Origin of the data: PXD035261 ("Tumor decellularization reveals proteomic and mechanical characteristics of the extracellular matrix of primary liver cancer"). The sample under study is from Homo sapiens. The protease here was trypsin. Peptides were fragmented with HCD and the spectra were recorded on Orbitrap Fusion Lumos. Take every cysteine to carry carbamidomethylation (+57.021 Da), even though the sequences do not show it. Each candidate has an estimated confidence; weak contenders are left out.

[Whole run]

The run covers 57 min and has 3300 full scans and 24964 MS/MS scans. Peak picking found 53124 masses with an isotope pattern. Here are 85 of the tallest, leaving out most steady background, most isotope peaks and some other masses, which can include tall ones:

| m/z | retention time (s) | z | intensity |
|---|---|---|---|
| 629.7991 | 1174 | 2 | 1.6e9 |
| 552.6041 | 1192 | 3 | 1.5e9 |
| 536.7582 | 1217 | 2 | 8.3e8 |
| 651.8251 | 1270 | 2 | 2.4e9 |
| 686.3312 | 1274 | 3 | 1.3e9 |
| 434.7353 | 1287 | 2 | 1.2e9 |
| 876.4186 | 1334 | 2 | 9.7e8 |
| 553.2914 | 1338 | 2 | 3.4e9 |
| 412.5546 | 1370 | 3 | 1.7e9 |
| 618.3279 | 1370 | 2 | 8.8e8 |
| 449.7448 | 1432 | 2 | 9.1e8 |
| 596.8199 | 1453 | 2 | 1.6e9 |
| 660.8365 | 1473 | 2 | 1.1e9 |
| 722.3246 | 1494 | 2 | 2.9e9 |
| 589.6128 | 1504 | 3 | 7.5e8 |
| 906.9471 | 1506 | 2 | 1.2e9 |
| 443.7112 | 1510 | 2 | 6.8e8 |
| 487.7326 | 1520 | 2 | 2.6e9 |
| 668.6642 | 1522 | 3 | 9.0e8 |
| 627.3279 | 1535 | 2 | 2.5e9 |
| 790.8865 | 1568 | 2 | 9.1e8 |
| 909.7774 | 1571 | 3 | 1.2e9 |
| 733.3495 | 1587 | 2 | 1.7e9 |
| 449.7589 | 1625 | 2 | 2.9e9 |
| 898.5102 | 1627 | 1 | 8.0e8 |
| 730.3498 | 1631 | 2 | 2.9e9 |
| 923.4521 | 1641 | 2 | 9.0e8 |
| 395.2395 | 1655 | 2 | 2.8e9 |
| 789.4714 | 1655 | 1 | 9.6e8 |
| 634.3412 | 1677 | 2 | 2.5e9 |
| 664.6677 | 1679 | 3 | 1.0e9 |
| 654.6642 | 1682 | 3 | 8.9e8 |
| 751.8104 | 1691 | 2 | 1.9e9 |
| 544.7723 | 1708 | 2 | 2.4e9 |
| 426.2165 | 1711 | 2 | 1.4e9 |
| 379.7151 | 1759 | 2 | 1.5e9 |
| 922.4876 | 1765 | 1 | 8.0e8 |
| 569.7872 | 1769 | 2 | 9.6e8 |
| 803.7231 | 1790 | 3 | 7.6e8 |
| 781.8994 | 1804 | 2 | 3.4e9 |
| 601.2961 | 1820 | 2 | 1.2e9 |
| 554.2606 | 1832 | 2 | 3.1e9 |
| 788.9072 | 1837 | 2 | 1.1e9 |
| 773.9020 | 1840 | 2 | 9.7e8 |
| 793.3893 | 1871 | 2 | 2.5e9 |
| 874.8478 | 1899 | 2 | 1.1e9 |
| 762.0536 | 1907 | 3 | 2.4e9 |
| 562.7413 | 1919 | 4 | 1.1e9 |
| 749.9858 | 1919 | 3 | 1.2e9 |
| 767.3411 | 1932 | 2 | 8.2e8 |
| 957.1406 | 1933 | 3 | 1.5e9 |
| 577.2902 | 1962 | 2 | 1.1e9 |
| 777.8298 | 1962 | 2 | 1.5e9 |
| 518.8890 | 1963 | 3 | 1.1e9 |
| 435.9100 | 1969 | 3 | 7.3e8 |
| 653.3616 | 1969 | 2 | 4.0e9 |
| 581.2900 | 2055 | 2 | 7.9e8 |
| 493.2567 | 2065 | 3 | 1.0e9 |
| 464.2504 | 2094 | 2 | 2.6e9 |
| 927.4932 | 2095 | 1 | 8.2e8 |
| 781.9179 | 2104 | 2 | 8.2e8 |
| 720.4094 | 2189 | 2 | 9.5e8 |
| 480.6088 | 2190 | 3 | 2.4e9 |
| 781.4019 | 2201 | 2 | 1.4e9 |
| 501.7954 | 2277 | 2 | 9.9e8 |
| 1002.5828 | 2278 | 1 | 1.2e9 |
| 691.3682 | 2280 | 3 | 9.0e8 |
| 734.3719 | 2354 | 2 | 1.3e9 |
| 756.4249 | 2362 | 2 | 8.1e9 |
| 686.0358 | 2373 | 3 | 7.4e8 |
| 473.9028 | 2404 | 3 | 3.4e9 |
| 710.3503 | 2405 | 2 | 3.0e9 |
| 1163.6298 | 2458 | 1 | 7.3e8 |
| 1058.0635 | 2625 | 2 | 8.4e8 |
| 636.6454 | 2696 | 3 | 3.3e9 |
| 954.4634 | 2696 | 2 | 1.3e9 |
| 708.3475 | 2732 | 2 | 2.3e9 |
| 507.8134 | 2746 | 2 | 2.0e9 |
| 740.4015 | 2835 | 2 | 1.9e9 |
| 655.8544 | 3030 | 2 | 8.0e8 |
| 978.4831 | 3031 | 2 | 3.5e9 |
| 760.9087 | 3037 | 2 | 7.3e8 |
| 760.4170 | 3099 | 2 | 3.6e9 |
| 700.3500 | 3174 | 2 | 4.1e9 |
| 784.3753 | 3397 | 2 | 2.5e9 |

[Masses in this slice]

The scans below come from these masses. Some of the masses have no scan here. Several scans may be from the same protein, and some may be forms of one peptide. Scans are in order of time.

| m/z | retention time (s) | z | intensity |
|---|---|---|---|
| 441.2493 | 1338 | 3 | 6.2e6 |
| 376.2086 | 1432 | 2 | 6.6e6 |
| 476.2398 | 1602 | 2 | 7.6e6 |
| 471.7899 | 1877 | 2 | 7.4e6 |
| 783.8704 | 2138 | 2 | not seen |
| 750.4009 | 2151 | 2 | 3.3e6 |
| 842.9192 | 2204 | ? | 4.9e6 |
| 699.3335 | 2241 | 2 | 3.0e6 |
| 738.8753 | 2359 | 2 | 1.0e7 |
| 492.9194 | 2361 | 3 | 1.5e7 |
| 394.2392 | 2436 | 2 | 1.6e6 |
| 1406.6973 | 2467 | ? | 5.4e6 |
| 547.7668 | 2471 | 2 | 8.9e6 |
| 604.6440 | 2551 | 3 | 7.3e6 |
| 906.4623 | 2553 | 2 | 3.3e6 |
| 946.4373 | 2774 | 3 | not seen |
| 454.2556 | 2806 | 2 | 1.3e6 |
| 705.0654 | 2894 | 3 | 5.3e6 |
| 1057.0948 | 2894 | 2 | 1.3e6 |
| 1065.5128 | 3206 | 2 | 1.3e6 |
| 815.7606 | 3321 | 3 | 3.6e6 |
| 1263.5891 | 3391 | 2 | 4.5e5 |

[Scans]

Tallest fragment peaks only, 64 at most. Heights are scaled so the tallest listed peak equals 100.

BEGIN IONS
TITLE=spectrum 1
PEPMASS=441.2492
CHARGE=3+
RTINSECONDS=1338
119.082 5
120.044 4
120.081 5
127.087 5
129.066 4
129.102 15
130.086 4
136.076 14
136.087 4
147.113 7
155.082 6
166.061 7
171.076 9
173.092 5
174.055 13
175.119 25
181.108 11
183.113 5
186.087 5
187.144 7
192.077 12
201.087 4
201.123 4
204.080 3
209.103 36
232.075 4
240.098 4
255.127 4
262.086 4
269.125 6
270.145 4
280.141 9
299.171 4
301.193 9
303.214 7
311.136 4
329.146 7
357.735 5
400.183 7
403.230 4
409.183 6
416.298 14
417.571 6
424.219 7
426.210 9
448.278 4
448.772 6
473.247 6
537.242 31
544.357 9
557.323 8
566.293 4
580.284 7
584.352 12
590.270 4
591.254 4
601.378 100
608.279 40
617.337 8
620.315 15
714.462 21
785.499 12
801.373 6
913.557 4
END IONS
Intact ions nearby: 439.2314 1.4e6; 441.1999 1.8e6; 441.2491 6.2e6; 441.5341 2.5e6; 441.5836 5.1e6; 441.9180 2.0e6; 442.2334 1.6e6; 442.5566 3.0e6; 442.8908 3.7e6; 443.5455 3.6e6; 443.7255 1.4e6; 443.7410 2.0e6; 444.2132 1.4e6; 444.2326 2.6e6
Best match: AHAEQAIGQLKR (confidence 0.99)
Protein: Bile acid-CoA:amino acid N-acyltransferase (BAAT, Q14032)
Peak labels: 173.09 -> int. AE-28; 175.12 -> y1; 181.11 -> a2; 186.09 -> int. GQ; 201.09 -> int. AE; 209.10 -> b2; 269.13 -> b5^2; 280.14 -> b3; 299.17 -> int. IGQ; 301.19 -> y5^2; 303.21 -> y2; 311.14 -> int. AEQ-18; 329.15 -> int. AEQ; 357.74 -> y6^2; 400.18 -> int. AEQA; 409.18 -> b4; 416.30 -> y3; 417.57 -> y11^3; 448.77 -> y8-17^2; 537.24 -> b5; 544.36 -> y4; 557.32 -> y10^2; 580.28 -> a6; 584.35 -> y5-17; 590.27 -> b6-18; 591.25 -> b6-17; 601.38 -> y5; 608.28 -> b6; 617.34 -> y11-17^2; 714.46 -> y6; 785.50 -> y7; 913.56 -> y8

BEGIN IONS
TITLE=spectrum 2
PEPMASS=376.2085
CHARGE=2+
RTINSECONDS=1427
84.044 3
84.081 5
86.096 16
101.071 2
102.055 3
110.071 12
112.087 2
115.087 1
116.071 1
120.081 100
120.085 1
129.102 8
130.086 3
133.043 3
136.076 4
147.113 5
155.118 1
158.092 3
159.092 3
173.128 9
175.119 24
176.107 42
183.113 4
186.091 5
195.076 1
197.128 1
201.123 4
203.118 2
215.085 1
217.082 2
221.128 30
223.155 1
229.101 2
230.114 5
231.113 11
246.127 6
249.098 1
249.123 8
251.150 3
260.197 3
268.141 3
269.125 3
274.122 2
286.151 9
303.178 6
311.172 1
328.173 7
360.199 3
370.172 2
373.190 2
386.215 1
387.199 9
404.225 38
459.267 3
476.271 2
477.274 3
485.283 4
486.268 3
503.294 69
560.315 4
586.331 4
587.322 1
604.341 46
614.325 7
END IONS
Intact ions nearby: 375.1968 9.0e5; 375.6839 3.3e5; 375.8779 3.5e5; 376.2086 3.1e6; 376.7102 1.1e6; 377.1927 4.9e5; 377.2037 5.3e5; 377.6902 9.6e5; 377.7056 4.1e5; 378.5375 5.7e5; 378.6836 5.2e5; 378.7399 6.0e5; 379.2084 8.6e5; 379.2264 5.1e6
Best match: FTTGGLR (confidence 0.75) or another sequence or form (confidence 0.25)
Protein: Tenascin-X (TNXB, P22105), if the peptide is right
Peak labels: 86.10 -> immonium L/I; 112.09 -> immonium R-17; 120.08 -> immonium F; 158.09 -> y1-17; 175.12 -> y1; 221.13 -> a2; 231.11 -> b2-18; 249.12 -> b2; 485.28 -> y5-18; 486.27 -> y5-17; 503.29 -> y5; 586.33 -> y6-18; 587.32 -> y6-17; 604.34 -> y6

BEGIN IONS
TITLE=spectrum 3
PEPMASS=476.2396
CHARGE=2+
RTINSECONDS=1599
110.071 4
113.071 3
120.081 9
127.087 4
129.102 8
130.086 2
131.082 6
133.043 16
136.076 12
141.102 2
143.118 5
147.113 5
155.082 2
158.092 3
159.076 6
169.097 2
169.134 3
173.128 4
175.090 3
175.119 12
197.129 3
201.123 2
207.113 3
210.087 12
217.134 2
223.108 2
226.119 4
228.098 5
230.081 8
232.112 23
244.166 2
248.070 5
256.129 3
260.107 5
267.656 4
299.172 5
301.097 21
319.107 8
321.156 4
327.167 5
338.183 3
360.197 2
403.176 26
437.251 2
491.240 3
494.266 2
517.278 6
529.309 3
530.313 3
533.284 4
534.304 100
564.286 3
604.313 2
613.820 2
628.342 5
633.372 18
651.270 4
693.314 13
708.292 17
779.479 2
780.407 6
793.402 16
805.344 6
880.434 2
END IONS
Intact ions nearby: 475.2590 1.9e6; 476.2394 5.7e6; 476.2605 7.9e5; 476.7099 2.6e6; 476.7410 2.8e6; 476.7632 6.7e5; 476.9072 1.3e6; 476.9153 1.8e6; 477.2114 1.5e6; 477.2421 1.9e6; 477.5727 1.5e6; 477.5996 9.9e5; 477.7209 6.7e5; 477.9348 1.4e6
Best match: ASCVPVYR (confidence 0.99)
Protein: Sarcosine dehydrogenase, mitochondrial (SARDH, Q9UL12)
Peak labels: 131.08 -> a2; 133.04 -> immonium C(cam); 136.08 -> immonium Y; 158.09 -> y1-17; 159.08 -> b2; 169.13 -> int. VP-28; 175.12 -> y1; 197.13 -> int. VP; 232.11 -> int. CV-28; 248.07 -> int. SC; 260.11 -> int. CV; 267.66 -> y4^2; 301.10 -> b3-18; 319.11 -> b3; 321.16 -> y2-17; 338.18 -> y2; 437.25 -> y3; 517.28 -> y4-17; 534.30 -> y4; 633.37 -> y5; 793.40 -> y6; 880.43 -> y7

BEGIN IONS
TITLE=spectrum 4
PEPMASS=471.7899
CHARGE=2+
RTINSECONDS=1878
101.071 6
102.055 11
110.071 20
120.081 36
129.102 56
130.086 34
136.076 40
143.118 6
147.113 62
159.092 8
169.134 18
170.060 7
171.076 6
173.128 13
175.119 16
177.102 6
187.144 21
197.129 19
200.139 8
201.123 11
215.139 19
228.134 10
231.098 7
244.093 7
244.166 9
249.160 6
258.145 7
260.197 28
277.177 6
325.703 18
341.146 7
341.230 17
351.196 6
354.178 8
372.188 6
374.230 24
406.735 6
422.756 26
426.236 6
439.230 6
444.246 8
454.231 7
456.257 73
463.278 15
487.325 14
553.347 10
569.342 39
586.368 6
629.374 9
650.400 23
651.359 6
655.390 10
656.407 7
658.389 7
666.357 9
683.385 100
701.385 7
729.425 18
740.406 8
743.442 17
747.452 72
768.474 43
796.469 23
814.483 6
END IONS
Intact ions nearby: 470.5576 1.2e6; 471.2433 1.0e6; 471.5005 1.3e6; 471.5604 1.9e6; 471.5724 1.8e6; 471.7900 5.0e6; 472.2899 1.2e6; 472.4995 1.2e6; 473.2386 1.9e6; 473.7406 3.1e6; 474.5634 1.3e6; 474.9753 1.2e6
Best match: RALDLNLK (confidence 0.99)
Protein: Cytochrome b-c1 complex subunit 7 (UQCRB, P14927)
Peak labels: 129.10 -> y1-18; 130.09 -> y1-17; 147.11 -> y1; 200.14 -> int. LN-28; 228.13 -> int. LN; 244.17 -> y4^2; 260.20 -> y2; 341.23 -> b3; 439.23 -> b4-17; 456.26 -> b4; 463.28 -> prec-17^2; 487.33 -> y4; 569.34 -> b5; 655.39 -> a6; 666.36 -> b6-17; 683.39 -> b6; 768.47 -> a7; 796.47 -> b7

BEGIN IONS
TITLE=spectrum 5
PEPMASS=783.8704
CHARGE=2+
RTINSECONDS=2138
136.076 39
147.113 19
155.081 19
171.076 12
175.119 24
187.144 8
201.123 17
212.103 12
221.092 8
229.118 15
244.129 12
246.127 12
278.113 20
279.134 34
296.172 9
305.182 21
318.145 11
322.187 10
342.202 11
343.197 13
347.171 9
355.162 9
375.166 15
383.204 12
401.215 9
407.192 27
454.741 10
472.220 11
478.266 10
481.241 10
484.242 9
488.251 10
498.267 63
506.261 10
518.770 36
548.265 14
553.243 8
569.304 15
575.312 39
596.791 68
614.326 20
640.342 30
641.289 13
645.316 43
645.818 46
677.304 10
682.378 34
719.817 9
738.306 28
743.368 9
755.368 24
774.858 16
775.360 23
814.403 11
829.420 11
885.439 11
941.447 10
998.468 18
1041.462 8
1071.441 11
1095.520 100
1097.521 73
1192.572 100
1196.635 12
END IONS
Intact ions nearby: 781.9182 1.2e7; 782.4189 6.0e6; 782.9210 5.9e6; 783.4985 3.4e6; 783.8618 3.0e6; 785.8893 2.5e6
Best match: YGGPPPGWDAAPPER (confidence 0.99)
Protein: APOBEC1 complementation factor (A1CF, Q9NQ94)
Peak labels: 136.08 -> immonium Y; 155.08 -> int. GP; 175.12 -> y1; 212.10 -> int. GGP; 221.09 -> b2; 278.11 -> b3; 347.17 -> a4; 355.16 -> int. DAAP; 375.17 -> b4; 383.20 -> y3-18; 401.22 -> y3; 472.22 -> b5; 481.24 -> y4-17; 498.27 -> y4; 548.27 -> y10^2; 553.24 -> int. PPGWD; 569.30 -> y5; 596.79 -> y11^2; 640.34 -> y6; 645.32 -> y12^2; 645.82 -> y12^2 13C; 755.37 -> y7; 774.86 -> prec-18^2; 775.36 -> prec-17^2; 941.45 -> y8; 998.47 -> y9; 1095.52 -> y10; 1192.57 -> y11

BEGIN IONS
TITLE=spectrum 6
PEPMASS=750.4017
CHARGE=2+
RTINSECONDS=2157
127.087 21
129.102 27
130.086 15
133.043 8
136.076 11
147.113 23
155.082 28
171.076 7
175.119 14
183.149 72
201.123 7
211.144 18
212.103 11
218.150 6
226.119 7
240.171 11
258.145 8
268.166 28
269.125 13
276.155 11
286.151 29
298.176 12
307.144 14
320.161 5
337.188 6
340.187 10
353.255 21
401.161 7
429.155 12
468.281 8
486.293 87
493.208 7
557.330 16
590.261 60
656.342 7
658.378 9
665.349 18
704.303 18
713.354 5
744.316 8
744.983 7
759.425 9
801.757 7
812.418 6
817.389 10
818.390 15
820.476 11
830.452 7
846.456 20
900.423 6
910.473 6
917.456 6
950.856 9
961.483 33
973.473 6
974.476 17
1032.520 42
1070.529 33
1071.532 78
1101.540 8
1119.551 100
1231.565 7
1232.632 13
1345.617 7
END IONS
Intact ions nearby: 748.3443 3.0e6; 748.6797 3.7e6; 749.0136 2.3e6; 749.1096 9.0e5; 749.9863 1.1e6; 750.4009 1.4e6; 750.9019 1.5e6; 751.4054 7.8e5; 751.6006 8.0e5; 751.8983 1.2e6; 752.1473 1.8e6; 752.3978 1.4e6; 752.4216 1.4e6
Best match: LGPISADSTTAPLEK (confidence 0.99)
Protein: Tenascin-X (TNXB, P22105)
Peak labels: 129.10 -> y1-18; 130.09 -> y1-17; 147.11 -> y1; 240.17 -> a3; 258.15 -> y2-18; 268.17 -> b3; 276.16 -> y2; 298.18 -> int. PIS; 340.19 -> int. PLE; 468.28 -> b5; 486.29 -> y4; 557.33 -> y5; 656.34 -> y13-18^2; 658.38 -> y6; 665.35 -> y13^2; 759.43 -> y7; 846.46 -> y8; 961.48 -> y9; 1032.52 -> y10; 1101.54 -> y11-18; 1119.55 -> y11; 1232.63 -> y12

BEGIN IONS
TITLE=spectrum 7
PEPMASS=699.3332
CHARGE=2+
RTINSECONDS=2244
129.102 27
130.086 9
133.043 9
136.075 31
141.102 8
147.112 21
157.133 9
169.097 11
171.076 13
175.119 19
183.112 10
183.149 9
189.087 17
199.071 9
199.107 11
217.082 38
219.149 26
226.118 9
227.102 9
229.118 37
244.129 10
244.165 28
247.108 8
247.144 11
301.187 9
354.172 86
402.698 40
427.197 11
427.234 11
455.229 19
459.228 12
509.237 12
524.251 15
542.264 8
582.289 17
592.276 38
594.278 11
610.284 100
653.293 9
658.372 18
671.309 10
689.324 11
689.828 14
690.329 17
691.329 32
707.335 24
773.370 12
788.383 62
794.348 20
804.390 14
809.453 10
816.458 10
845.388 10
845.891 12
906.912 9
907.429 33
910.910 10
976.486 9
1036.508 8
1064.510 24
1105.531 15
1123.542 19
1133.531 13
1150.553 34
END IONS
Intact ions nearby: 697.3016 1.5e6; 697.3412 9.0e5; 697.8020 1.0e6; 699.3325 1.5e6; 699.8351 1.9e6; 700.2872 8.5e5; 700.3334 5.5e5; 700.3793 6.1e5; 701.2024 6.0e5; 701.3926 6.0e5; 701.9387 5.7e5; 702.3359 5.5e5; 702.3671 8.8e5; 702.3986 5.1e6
Best match: TPEGGPAPPPYSEV (confidence 0.90)
Protein: Lysosomal-associated transmembrane protein 5 (LAPTM5, Q13571)
Peak labels: 136.08 -> immonium Y; 199.11 -> b2; 226.12 -> int. GPA; 229.12 -> y2-18; 455.23 -> int. PPPY; 509.24 -> int. PEGGPA; 542.26 -> int. PPPYS; 582.29 -> a7; 592.28 -> b7-18; 594.28 -> y5; 610.28 -> b7; 671.31 -> int. PPPYSE; 689.32 -> b8-18; 690.33 -> prec-18^2; 691.33 -> y6; 707.34 -> b8; 788.38 -> y7; 804.39 -> b9; 1036.51 -> a11; 1064.51 -> b11; 1133.53 -> b12-18

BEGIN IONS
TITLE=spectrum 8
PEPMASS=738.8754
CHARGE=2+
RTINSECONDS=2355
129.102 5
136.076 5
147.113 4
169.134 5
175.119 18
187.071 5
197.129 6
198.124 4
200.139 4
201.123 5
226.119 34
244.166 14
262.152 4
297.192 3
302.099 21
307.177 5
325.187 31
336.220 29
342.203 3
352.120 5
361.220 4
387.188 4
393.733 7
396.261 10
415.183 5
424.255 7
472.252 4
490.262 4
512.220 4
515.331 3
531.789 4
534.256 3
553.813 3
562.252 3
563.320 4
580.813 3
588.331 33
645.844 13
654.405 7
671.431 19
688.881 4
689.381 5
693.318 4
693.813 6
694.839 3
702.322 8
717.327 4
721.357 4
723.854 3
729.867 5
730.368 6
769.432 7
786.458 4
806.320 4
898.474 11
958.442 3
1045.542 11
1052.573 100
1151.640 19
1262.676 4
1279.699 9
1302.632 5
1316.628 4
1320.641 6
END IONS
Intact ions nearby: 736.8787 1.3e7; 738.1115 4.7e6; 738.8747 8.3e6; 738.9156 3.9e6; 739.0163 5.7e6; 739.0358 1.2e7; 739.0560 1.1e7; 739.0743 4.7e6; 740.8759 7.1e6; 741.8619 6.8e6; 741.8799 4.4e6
Best match: GEDLFEDGGIIRR (confidence 0.99)
Protein: Peptidyl-prolyl cis-trans isomerase FKBP5 (FKBP5, Q13451)
Peak labels: 175.12 -> y1; 187.07 -> b2; 302.10 -> b3; 336.22 -> y6^2; 387.19 -> a4; 393.73 -> y7^2; 415.18 -> b4; 531.79 -> y9^2; 534.26 -> a5; 562.25 -> b5; 588.33 -> y10^2; 645.84 -> y11^2; 654.41 -> y6-17; 671.43 -> y6; 729.87 -> prec-18^2; 730.37 -> prec-17^2; 769.43 -> y7-17; 786.46 -> y7; 806.32 -> b7; 898.47 -> y8-17; 1045.54 -> y9-17; 1302.63 -> b12

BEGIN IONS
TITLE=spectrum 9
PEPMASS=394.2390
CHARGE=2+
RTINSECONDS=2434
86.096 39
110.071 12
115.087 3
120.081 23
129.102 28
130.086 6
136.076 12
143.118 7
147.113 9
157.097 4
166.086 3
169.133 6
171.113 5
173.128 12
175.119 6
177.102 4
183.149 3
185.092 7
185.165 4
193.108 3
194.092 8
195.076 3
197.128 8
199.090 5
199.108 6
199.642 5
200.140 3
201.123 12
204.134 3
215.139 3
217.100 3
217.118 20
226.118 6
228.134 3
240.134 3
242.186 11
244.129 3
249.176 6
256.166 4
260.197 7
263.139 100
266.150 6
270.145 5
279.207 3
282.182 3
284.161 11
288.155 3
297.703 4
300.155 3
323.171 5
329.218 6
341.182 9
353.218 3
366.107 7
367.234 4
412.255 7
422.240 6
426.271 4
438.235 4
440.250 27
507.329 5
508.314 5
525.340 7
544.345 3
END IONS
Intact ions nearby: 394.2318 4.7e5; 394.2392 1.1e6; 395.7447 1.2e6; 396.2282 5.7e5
Best match: LKSPVPF (confidence 0.95)
Protein: Sarcosine dehydrogenase, mitochondrial (SARDH, Q9UL12) (or a close relative)
Peak labels: 86.10 -> immonium L/I; 120.08 -> immonium F; 166.09 -> y1; 242.19 -> b2; 263.14 -> y2; 266.15 -> int. SPV-18; 284.16 -> int. SPV; 329.22 -> b3; 412.26 -> int. KSPV; 426.27 -> b4; 507.33 -> b5-18; 508.31 -> b5-17; 525.34 -> b5

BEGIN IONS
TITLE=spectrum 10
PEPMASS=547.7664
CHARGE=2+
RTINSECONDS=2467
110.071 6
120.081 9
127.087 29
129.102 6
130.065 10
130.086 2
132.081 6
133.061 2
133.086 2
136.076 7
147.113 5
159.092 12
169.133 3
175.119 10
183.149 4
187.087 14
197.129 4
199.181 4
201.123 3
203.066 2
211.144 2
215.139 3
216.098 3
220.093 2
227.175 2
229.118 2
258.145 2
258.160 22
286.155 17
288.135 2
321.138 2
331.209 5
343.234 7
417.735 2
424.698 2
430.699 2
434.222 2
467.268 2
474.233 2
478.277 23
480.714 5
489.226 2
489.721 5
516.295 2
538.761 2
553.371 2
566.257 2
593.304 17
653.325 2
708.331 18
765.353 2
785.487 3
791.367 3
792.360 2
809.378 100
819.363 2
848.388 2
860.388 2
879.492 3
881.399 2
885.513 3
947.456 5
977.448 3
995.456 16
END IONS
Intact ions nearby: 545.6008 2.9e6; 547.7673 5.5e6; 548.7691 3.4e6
Best match: VWTDDFGVR (confidence 0.99)
Protein: Sarcosine dehydrogenase, mitochondrial (SARDH, Q9UL12)
Peak labels: 120.08 -> immonium F; 159.09 -> immonium W; 175.12 -> y1; 258.16 -> a2; 286.16 -> b2; 288.14 -> int. WT; 331.21 -> y3; 478.28 -> y4; 489.23 -> y8-18^2; 489.72 -> y8-17^2; 538.76 -> prec-18^2; 593.30 -> y5; 708.33 -> y6; 791.37 -> y7-18; 792.36 -> y7-17; 809.38 -> y7; 977.45 -> y8-18; 995.46 -> y8

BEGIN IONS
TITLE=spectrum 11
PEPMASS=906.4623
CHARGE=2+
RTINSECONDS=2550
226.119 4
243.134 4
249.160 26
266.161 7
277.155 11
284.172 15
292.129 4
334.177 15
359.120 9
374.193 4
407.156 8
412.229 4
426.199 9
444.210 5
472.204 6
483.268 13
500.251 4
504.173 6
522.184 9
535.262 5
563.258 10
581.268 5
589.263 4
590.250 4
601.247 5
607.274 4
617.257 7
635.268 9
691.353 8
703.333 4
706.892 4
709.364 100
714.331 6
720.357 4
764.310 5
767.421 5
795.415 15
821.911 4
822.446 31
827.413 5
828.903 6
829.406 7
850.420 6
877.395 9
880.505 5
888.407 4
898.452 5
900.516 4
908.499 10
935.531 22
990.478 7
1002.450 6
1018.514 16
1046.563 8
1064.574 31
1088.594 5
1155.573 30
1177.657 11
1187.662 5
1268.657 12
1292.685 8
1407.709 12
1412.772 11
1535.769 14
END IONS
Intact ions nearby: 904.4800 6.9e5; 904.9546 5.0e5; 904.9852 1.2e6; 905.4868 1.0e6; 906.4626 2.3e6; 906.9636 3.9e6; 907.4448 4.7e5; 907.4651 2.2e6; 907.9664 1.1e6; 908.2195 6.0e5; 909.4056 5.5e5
Best match: IYGADDIELLPEAQHK (confidence 0.99)
Protein: C-1-tetrahydrofolate synthase, cytoplasmic (MTHFD1, P11586)
Peak labels: 243.13 -> int. IE; 249.16 -> a2; 266.16 -> y2-18; 277.16 -> b2; 284.17 -> y2; 292.13 -> int. YGA; 334.18 -> b3; 359.12 -> int. GADD; 407.16 -> int. YGAD; 412.23 -> y3; 426.20 -> int. PEAQ; 483.27 -> y4; 563.26 -> int. PEAQH; 607.27 -> a6; 617.26 -> b6-18; 635.27 -> b6; 691.35 -> y6-18; 709.36 -> y6; 822.45 -> y7; 877.40 -> b8; 935.53 -> y8; 990.48 -> b9; 1046.56 -> y9-18; 1064.57 -> y9; 1177.66 -> y10; 1292.69 -> y11; 1407.71 -> y12; 1535.77 -> y14

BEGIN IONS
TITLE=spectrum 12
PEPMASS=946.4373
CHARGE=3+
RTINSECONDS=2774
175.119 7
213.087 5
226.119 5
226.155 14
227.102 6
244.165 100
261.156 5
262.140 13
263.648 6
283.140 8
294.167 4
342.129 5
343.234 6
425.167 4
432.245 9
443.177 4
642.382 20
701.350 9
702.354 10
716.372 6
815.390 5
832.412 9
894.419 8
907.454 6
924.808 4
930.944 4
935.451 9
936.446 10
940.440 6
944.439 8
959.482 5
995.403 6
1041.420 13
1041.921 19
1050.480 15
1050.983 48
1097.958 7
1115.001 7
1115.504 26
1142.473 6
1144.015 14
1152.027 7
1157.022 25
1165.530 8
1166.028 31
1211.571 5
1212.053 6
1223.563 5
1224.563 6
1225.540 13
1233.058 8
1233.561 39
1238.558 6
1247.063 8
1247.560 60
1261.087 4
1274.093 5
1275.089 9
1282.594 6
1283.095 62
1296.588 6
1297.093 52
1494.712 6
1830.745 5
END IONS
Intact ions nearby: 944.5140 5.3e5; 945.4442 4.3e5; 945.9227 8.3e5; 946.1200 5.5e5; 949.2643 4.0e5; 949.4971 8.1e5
Best match: MFDCRDVAFTVGEGEDHDIPIGIDK via the M+1 peak (confidence 0.90)
Protein: Peptidyl-prolyl cis-trans isomerase FKBP5 (FKBP5, Q13451)
Peak labels: 262.14 -> y2; 432.25 -> y4; 642.38 -> y6; 995.40 -> b8; 1041.42 -> b18^2; 1041.92 -> b18^2 13C; 1097.96 -> b19^2; 1142.47 -> b9; 1494.71 -> y14

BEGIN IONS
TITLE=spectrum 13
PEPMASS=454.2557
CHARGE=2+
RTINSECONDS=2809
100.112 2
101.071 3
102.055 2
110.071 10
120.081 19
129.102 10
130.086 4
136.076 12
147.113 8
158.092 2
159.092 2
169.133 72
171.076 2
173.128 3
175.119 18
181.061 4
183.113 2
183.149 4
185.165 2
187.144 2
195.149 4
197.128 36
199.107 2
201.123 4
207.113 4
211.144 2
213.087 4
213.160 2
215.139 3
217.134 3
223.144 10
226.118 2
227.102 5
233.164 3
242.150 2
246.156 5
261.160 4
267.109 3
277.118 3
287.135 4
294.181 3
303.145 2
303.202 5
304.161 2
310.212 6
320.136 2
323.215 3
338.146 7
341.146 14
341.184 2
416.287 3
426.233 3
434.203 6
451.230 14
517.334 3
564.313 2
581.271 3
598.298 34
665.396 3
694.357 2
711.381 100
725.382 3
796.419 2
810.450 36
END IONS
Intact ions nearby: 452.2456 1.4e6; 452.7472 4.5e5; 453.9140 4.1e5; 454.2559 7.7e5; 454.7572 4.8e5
Best match: PVLFFER (confidence 0.90)
Peak labels: 102.06 -> immonium E; 120.08 -> immonium F; 158.09 -> y1-17; 169.13 -> a2; 175.12 -> y1; 185.17 -> int. VL-28; 197.13 -> b2; 213.16 -> int. VL; 233.16 -> int. LF-28; 261.16 -> int. LF; 277.12 -> int. FE; 287.14 -> y2-17; 304.16 -> y2; 310.21 -> b3; 434.20 -> y3-17; 451.23 -> y3; 581.27 -> y4-17; 598.30 -> y4; 694.36 -> y5-17; 711.38 -> y5; 810.45 -> y6

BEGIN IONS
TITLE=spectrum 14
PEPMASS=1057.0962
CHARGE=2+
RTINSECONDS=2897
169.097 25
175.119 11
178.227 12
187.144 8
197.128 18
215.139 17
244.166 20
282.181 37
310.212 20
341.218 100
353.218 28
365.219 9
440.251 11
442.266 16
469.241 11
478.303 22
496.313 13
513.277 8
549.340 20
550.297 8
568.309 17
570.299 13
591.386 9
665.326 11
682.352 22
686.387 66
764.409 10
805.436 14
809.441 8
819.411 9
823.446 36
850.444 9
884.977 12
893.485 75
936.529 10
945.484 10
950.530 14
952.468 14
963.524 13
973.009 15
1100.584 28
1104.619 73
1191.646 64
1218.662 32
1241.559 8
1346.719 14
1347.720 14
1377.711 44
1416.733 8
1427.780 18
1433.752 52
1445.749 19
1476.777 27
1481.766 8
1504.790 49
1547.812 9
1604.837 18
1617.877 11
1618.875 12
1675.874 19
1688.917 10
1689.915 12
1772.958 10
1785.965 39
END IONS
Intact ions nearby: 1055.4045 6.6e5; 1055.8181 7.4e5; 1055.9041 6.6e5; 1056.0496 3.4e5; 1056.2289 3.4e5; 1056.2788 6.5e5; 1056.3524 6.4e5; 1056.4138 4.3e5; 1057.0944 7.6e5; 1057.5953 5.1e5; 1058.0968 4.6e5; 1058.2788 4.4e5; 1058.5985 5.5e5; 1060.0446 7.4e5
Best match: ITIPALASQNPAIHPFTPPK (confidence 0.99)
Protein: APOBEC1 complementation factor (A1CF, Q9NQ94)
Peak labels: 169.10 -> int. PA; 187.14 -> a2; 197.13 -> b2-18; 215.14 -> b2; 244.17 -> y2; 282.18 -> int. IPA; 310.21 -> b3-18; 341.22 -> y3; 353.22 -> int. PALA; 440.25 -> int. PALAS; 442.27 -> y4; 478.30 -> b5-18; 496.31 -> b5; 568.31 -> int. PALASQ; 591.39 -> b6-18; 686.39 -> y6; 805.44 -> y7-18; 809.44 -> y15^2; 823.45 -> y7; 884.98 -> y17-17^2; 893.49 -> y17^2; 936.53 -> y8; 1104.62 -> y10; 1218.66 -> y11; 1346.72 -> y12; 1347.72 -> y12 13C; 1416.73 -> y13-17; 1433.75 -> y13; 1504.79 -> y14; 1617.88 -> y15; 1618.88 -> y15 13C; 1688.92 -> y16; 1689.92 -> y16 13C; 1772.96 -> b17; 1785.97 -> y17

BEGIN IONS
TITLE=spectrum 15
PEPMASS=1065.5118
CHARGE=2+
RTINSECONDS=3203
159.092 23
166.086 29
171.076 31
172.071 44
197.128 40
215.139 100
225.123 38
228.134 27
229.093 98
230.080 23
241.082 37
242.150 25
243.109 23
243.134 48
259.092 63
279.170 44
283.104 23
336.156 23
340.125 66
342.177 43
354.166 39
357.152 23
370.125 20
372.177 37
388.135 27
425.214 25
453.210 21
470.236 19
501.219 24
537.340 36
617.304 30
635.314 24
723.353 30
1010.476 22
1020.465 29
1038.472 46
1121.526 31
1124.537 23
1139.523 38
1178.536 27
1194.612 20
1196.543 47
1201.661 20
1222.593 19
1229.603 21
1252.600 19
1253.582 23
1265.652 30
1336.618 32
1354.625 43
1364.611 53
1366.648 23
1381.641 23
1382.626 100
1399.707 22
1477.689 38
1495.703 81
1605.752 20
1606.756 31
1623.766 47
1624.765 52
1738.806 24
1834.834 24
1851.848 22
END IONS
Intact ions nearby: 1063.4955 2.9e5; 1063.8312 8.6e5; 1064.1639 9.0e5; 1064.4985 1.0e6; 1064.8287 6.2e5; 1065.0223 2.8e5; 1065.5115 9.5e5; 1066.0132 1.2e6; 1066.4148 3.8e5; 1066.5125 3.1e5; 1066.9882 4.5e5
Best match: ELEEETGLHTGWIQNGGLF (confidence 0.99)
Protein: Sarcosine dehydrogenase, mitochondrial (SARDH, Q9UL12)
Peak labels: 159.09 -> immonium W; 166.09 -> y1; 172.07 -> int. NG; 215.14 -> a2; 225.12 -> b2-18; 228.13 -> int. GGL; 229.09 -> int. NGG; 241.08 -> int. EE-18; 242.15 -> int. IQ; 243.11 -> int. QN; 243.13 -> b2; 259.09 -> int. EE; 279.17 -> y2; 342.18 -> int. NGGL; 354.17 -> b3-18; 357.15 -> int. QNGG; 370.13 -> int. EEE-18; 372.18 -> b3; 388.14 -> int. EEE; 501.22 -> b4; 635.31 -> y6; 1010.48 -> a9; 1020.47 -> b9-18; 1038.47 -> b9; 1139.52 -> b10; 1178.54 -> b11-18; 1196.54 -> b11; 1229.60 -> y11; 1354.63 -> a12; 1364.61 -> b12-18; 1382.63 -> b12; 1399.71 -> y13; 1477.69 -> b13-18; 1495.70 -> b13; 1605.75 -> b14-18; 1606.76 -> b14-18 13C; 1623.77 -> b14; 1624.77 -> b14 13C; 1834.83 -> b17-17; 1851.85 -> b17

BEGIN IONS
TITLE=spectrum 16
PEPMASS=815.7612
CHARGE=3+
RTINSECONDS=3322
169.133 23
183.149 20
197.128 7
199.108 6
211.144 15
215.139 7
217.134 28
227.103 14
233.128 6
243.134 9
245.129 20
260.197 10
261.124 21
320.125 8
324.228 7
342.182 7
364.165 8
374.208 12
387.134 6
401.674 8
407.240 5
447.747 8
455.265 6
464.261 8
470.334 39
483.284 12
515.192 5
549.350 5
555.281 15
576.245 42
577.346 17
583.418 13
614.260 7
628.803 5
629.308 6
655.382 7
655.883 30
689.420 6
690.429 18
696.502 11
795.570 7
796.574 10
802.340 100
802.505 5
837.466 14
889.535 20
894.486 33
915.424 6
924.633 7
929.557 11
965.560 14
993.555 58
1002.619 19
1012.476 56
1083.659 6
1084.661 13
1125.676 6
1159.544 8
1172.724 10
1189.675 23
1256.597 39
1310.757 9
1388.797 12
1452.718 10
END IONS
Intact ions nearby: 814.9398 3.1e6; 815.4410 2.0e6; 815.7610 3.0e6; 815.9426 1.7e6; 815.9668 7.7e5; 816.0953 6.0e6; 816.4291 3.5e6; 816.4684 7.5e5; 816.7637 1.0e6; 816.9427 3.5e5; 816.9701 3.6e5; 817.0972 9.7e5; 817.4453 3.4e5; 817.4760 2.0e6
Best match: AVVHGILM[+15.9949]GVPVPFPIPEPDGCK (confidence 0.99)
Protein: NPC intracellular cholesterol transporter 2 (NPC2, P61916)
Peak labels: 169.13 -> int. VP-28; 183.15 -> int. PI-28; 197.13 -> int. VP; 199.11 -> int. PE-28; 211.14 -> int. PI; 217.13 -> int. PF-28; 227.10 -> int. PE; 245.13 -> int. PF; 342.18 -> int. PFP; 364.17 -> y3; 374.21 -> int. ILM[+15.9949]; 401.67 -> y7^2; 407.24 -> b4; 447.75 -> b9^2; 455.27 -> int. PFPI; 464.26 -> b5; 549.35 -> a6; 576.25 -> y5; 577.35 -> b6; 628.80 -> y11^2; 629.31 -> y11^2 13C; 690.43 -> b7; 802.34 -> y7; 837.47 -> b8; 894.49 -> b9; 915.42 -> y8; 929.56 -> b10-64; 965.56 -> a10; 993.56 -> b10; 1012.48 -> y9; 1125.68 -> b12-64; 1159.54 -> y10; 1189.68 -> b12; 1256.60 -> y11; 1452.72 -> y13
Likely also present: FGDPECQVILPLLK (2+, m/z 814.94): 260.20 -> y2; 320.13 -> b3; 470.33 -> y4; 583.42 -> y5; 696.50 -> y6; 795.57 -> y7; 1083.66 -> y9

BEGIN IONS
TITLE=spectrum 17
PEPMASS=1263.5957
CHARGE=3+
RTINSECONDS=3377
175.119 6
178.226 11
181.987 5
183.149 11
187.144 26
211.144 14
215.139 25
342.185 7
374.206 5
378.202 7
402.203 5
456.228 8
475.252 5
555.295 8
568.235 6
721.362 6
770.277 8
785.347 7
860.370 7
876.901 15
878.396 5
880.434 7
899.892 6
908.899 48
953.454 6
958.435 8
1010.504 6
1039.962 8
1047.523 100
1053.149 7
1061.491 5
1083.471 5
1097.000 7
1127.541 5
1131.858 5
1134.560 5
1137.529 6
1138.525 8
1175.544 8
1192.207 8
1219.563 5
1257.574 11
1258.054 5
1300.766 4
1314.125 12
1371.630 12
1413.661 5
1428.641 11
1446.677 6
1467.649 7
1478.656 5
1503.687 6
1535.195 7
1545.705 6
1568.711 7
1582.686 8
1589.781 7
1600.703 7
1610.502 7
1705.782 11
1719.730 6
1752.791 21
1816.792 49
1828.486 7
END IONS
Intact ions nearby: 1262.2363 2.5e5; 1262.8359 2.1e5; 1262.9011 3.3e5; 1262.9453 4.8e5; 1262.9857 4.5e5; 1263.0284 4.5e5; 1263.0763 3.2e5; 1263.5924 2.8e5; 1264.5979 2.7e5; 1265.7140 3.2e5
Best match: TLYPLMNVDDLYGTLYVPHDGTM[+15.9949]DPAGTCTTLAR via the M+1 peak (confidence 0.90)
Protein: Sarcosine dehydrogenase, mitochondrial (SARDH, Q9UL12)
Peak labels: 175.12 -> y1; 183.15 -> int. PL-28; 187.14 -> a2; 211.14 -> int. PL; 215.14 -> b2; 342.19 -> int. PLM; 374.21 -> int. LYP; 378.20 -> b3; 456.23 -> int. PLMN; 475.25 -> b4; 555.30 -> int. PLMNV; 721.36 -> y6; 860.37 -> y16^2; 876.90 -> y17-64^2; 899.89 -> y17-18^2; 908.90 -> y17^2; 958.44 -> y18^2; 1039.96 -> y19^2; 1047.52 -> b9; 1137.53 -> y31^3; 1138.53 -> y21-17^2; 1175.54 -> y22^2; 1257.57 -> prec-17^3; 1428.64 -> y26^2; 1467.65 -> y14; 1535.20 -> y28^2; 1568.71 -> y29-64^2; 1582.69 -> y15; 1600.70 -> y29^2; 1705.78 -> y31^2; 1719.73 -> y16; 1752.79 -> y17-64; 1816.79 -> y17

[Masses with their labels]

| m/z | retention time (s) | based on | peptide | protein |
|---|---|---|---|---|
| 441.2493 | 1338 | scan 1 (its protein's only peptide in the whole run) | AHAEQAIGQLKR | BAAT (rests on one peptide) |
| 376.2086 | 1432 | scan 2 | FTTGGLR (uncertain) | TNXB, if the peptide is right |
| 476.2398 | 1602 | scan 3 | ASCVPVYR | SARDH |
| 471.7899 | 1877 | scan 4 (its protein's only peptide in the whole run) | RALDLNLK | UQCRB (rests on one peptide) |
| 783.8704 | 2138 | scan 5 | YGGPPPGWDAAPPER | A1CF |
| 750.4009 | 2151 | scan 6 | LGPISADSTTAPLEK | TNXB |
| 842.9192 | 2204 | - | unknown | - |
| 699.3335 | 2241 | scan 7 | TPEGGPAPPPYSEV | LAPTM5 |
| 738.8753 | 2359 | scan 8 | GEDLFEDGGIIRR | FKBP5 |
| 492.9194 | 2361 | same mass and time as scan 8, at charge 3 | GEDLFEDGGIIRR | FKBP5 |
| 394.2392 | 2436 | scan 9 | LKSPVPF | SARDH (or a close relative) |
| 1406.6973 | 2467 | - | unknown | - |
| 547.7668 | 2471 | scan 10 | VWTDDFGVR | SARDH |
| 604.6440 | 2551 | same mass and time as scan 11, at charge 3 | IYGADDIELLPEAQHK | MTHFD1 |
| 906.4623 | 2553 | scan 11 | IYGADDIELLPEAQHK | MTHFD1 |
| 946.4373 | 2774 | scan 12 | MFDCRDVAFTVGEGEDHDIPIGIDK via the M+1 peak | FKBP5 |
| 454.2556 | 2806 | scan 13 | PVLFFER | - |
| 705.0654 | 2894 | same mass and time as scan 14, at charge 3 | ITIPALASQNPAIHPFTPPK | A1CF |
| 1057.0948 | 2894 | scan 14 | ITIPALASQNPAIHPFTPPK | A1CF |
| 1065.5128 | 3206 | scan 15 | ELEEETGLHTGWIQNGGLF | SARDH |
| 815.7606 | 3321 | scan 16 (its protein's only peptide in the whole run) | AVVHGILM[+15.9949]GVPVPFPIPEPDGCK | NPC2 (rests on one peptide) |
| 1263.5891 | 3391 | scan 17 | TLYPLMNVDDLYGTLYVPHDGTM[+15.9949]DPAGTCTTLAR via the M+1 peak | SARDH |

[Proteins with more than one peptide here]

- Scans 3, 9, 10, 15 and 17: 5 peptides of Sarcosine dehydrogenase, mitochondrial (SARDH, Q9UL12). These scans cover residues 136-154, 189-222, 242-250, 742-749 and 801-807 of its 918 residues. 1 of the peptides could also come from a close relative.
- Scans 5 and 14: 2 peptides of APOBEC1 complementation factor (A1CF, Q9NQ94). These scans cover residues 40-54 and 483-502 of its 594 residues.
- Scans 8 and 12: 2 peptides of Peptidyl-prolyl cis-trans isomerase FKBP5 (FKBP5, Q13451). These scans cover residues 139-151 and 180-204 of its 457 residues.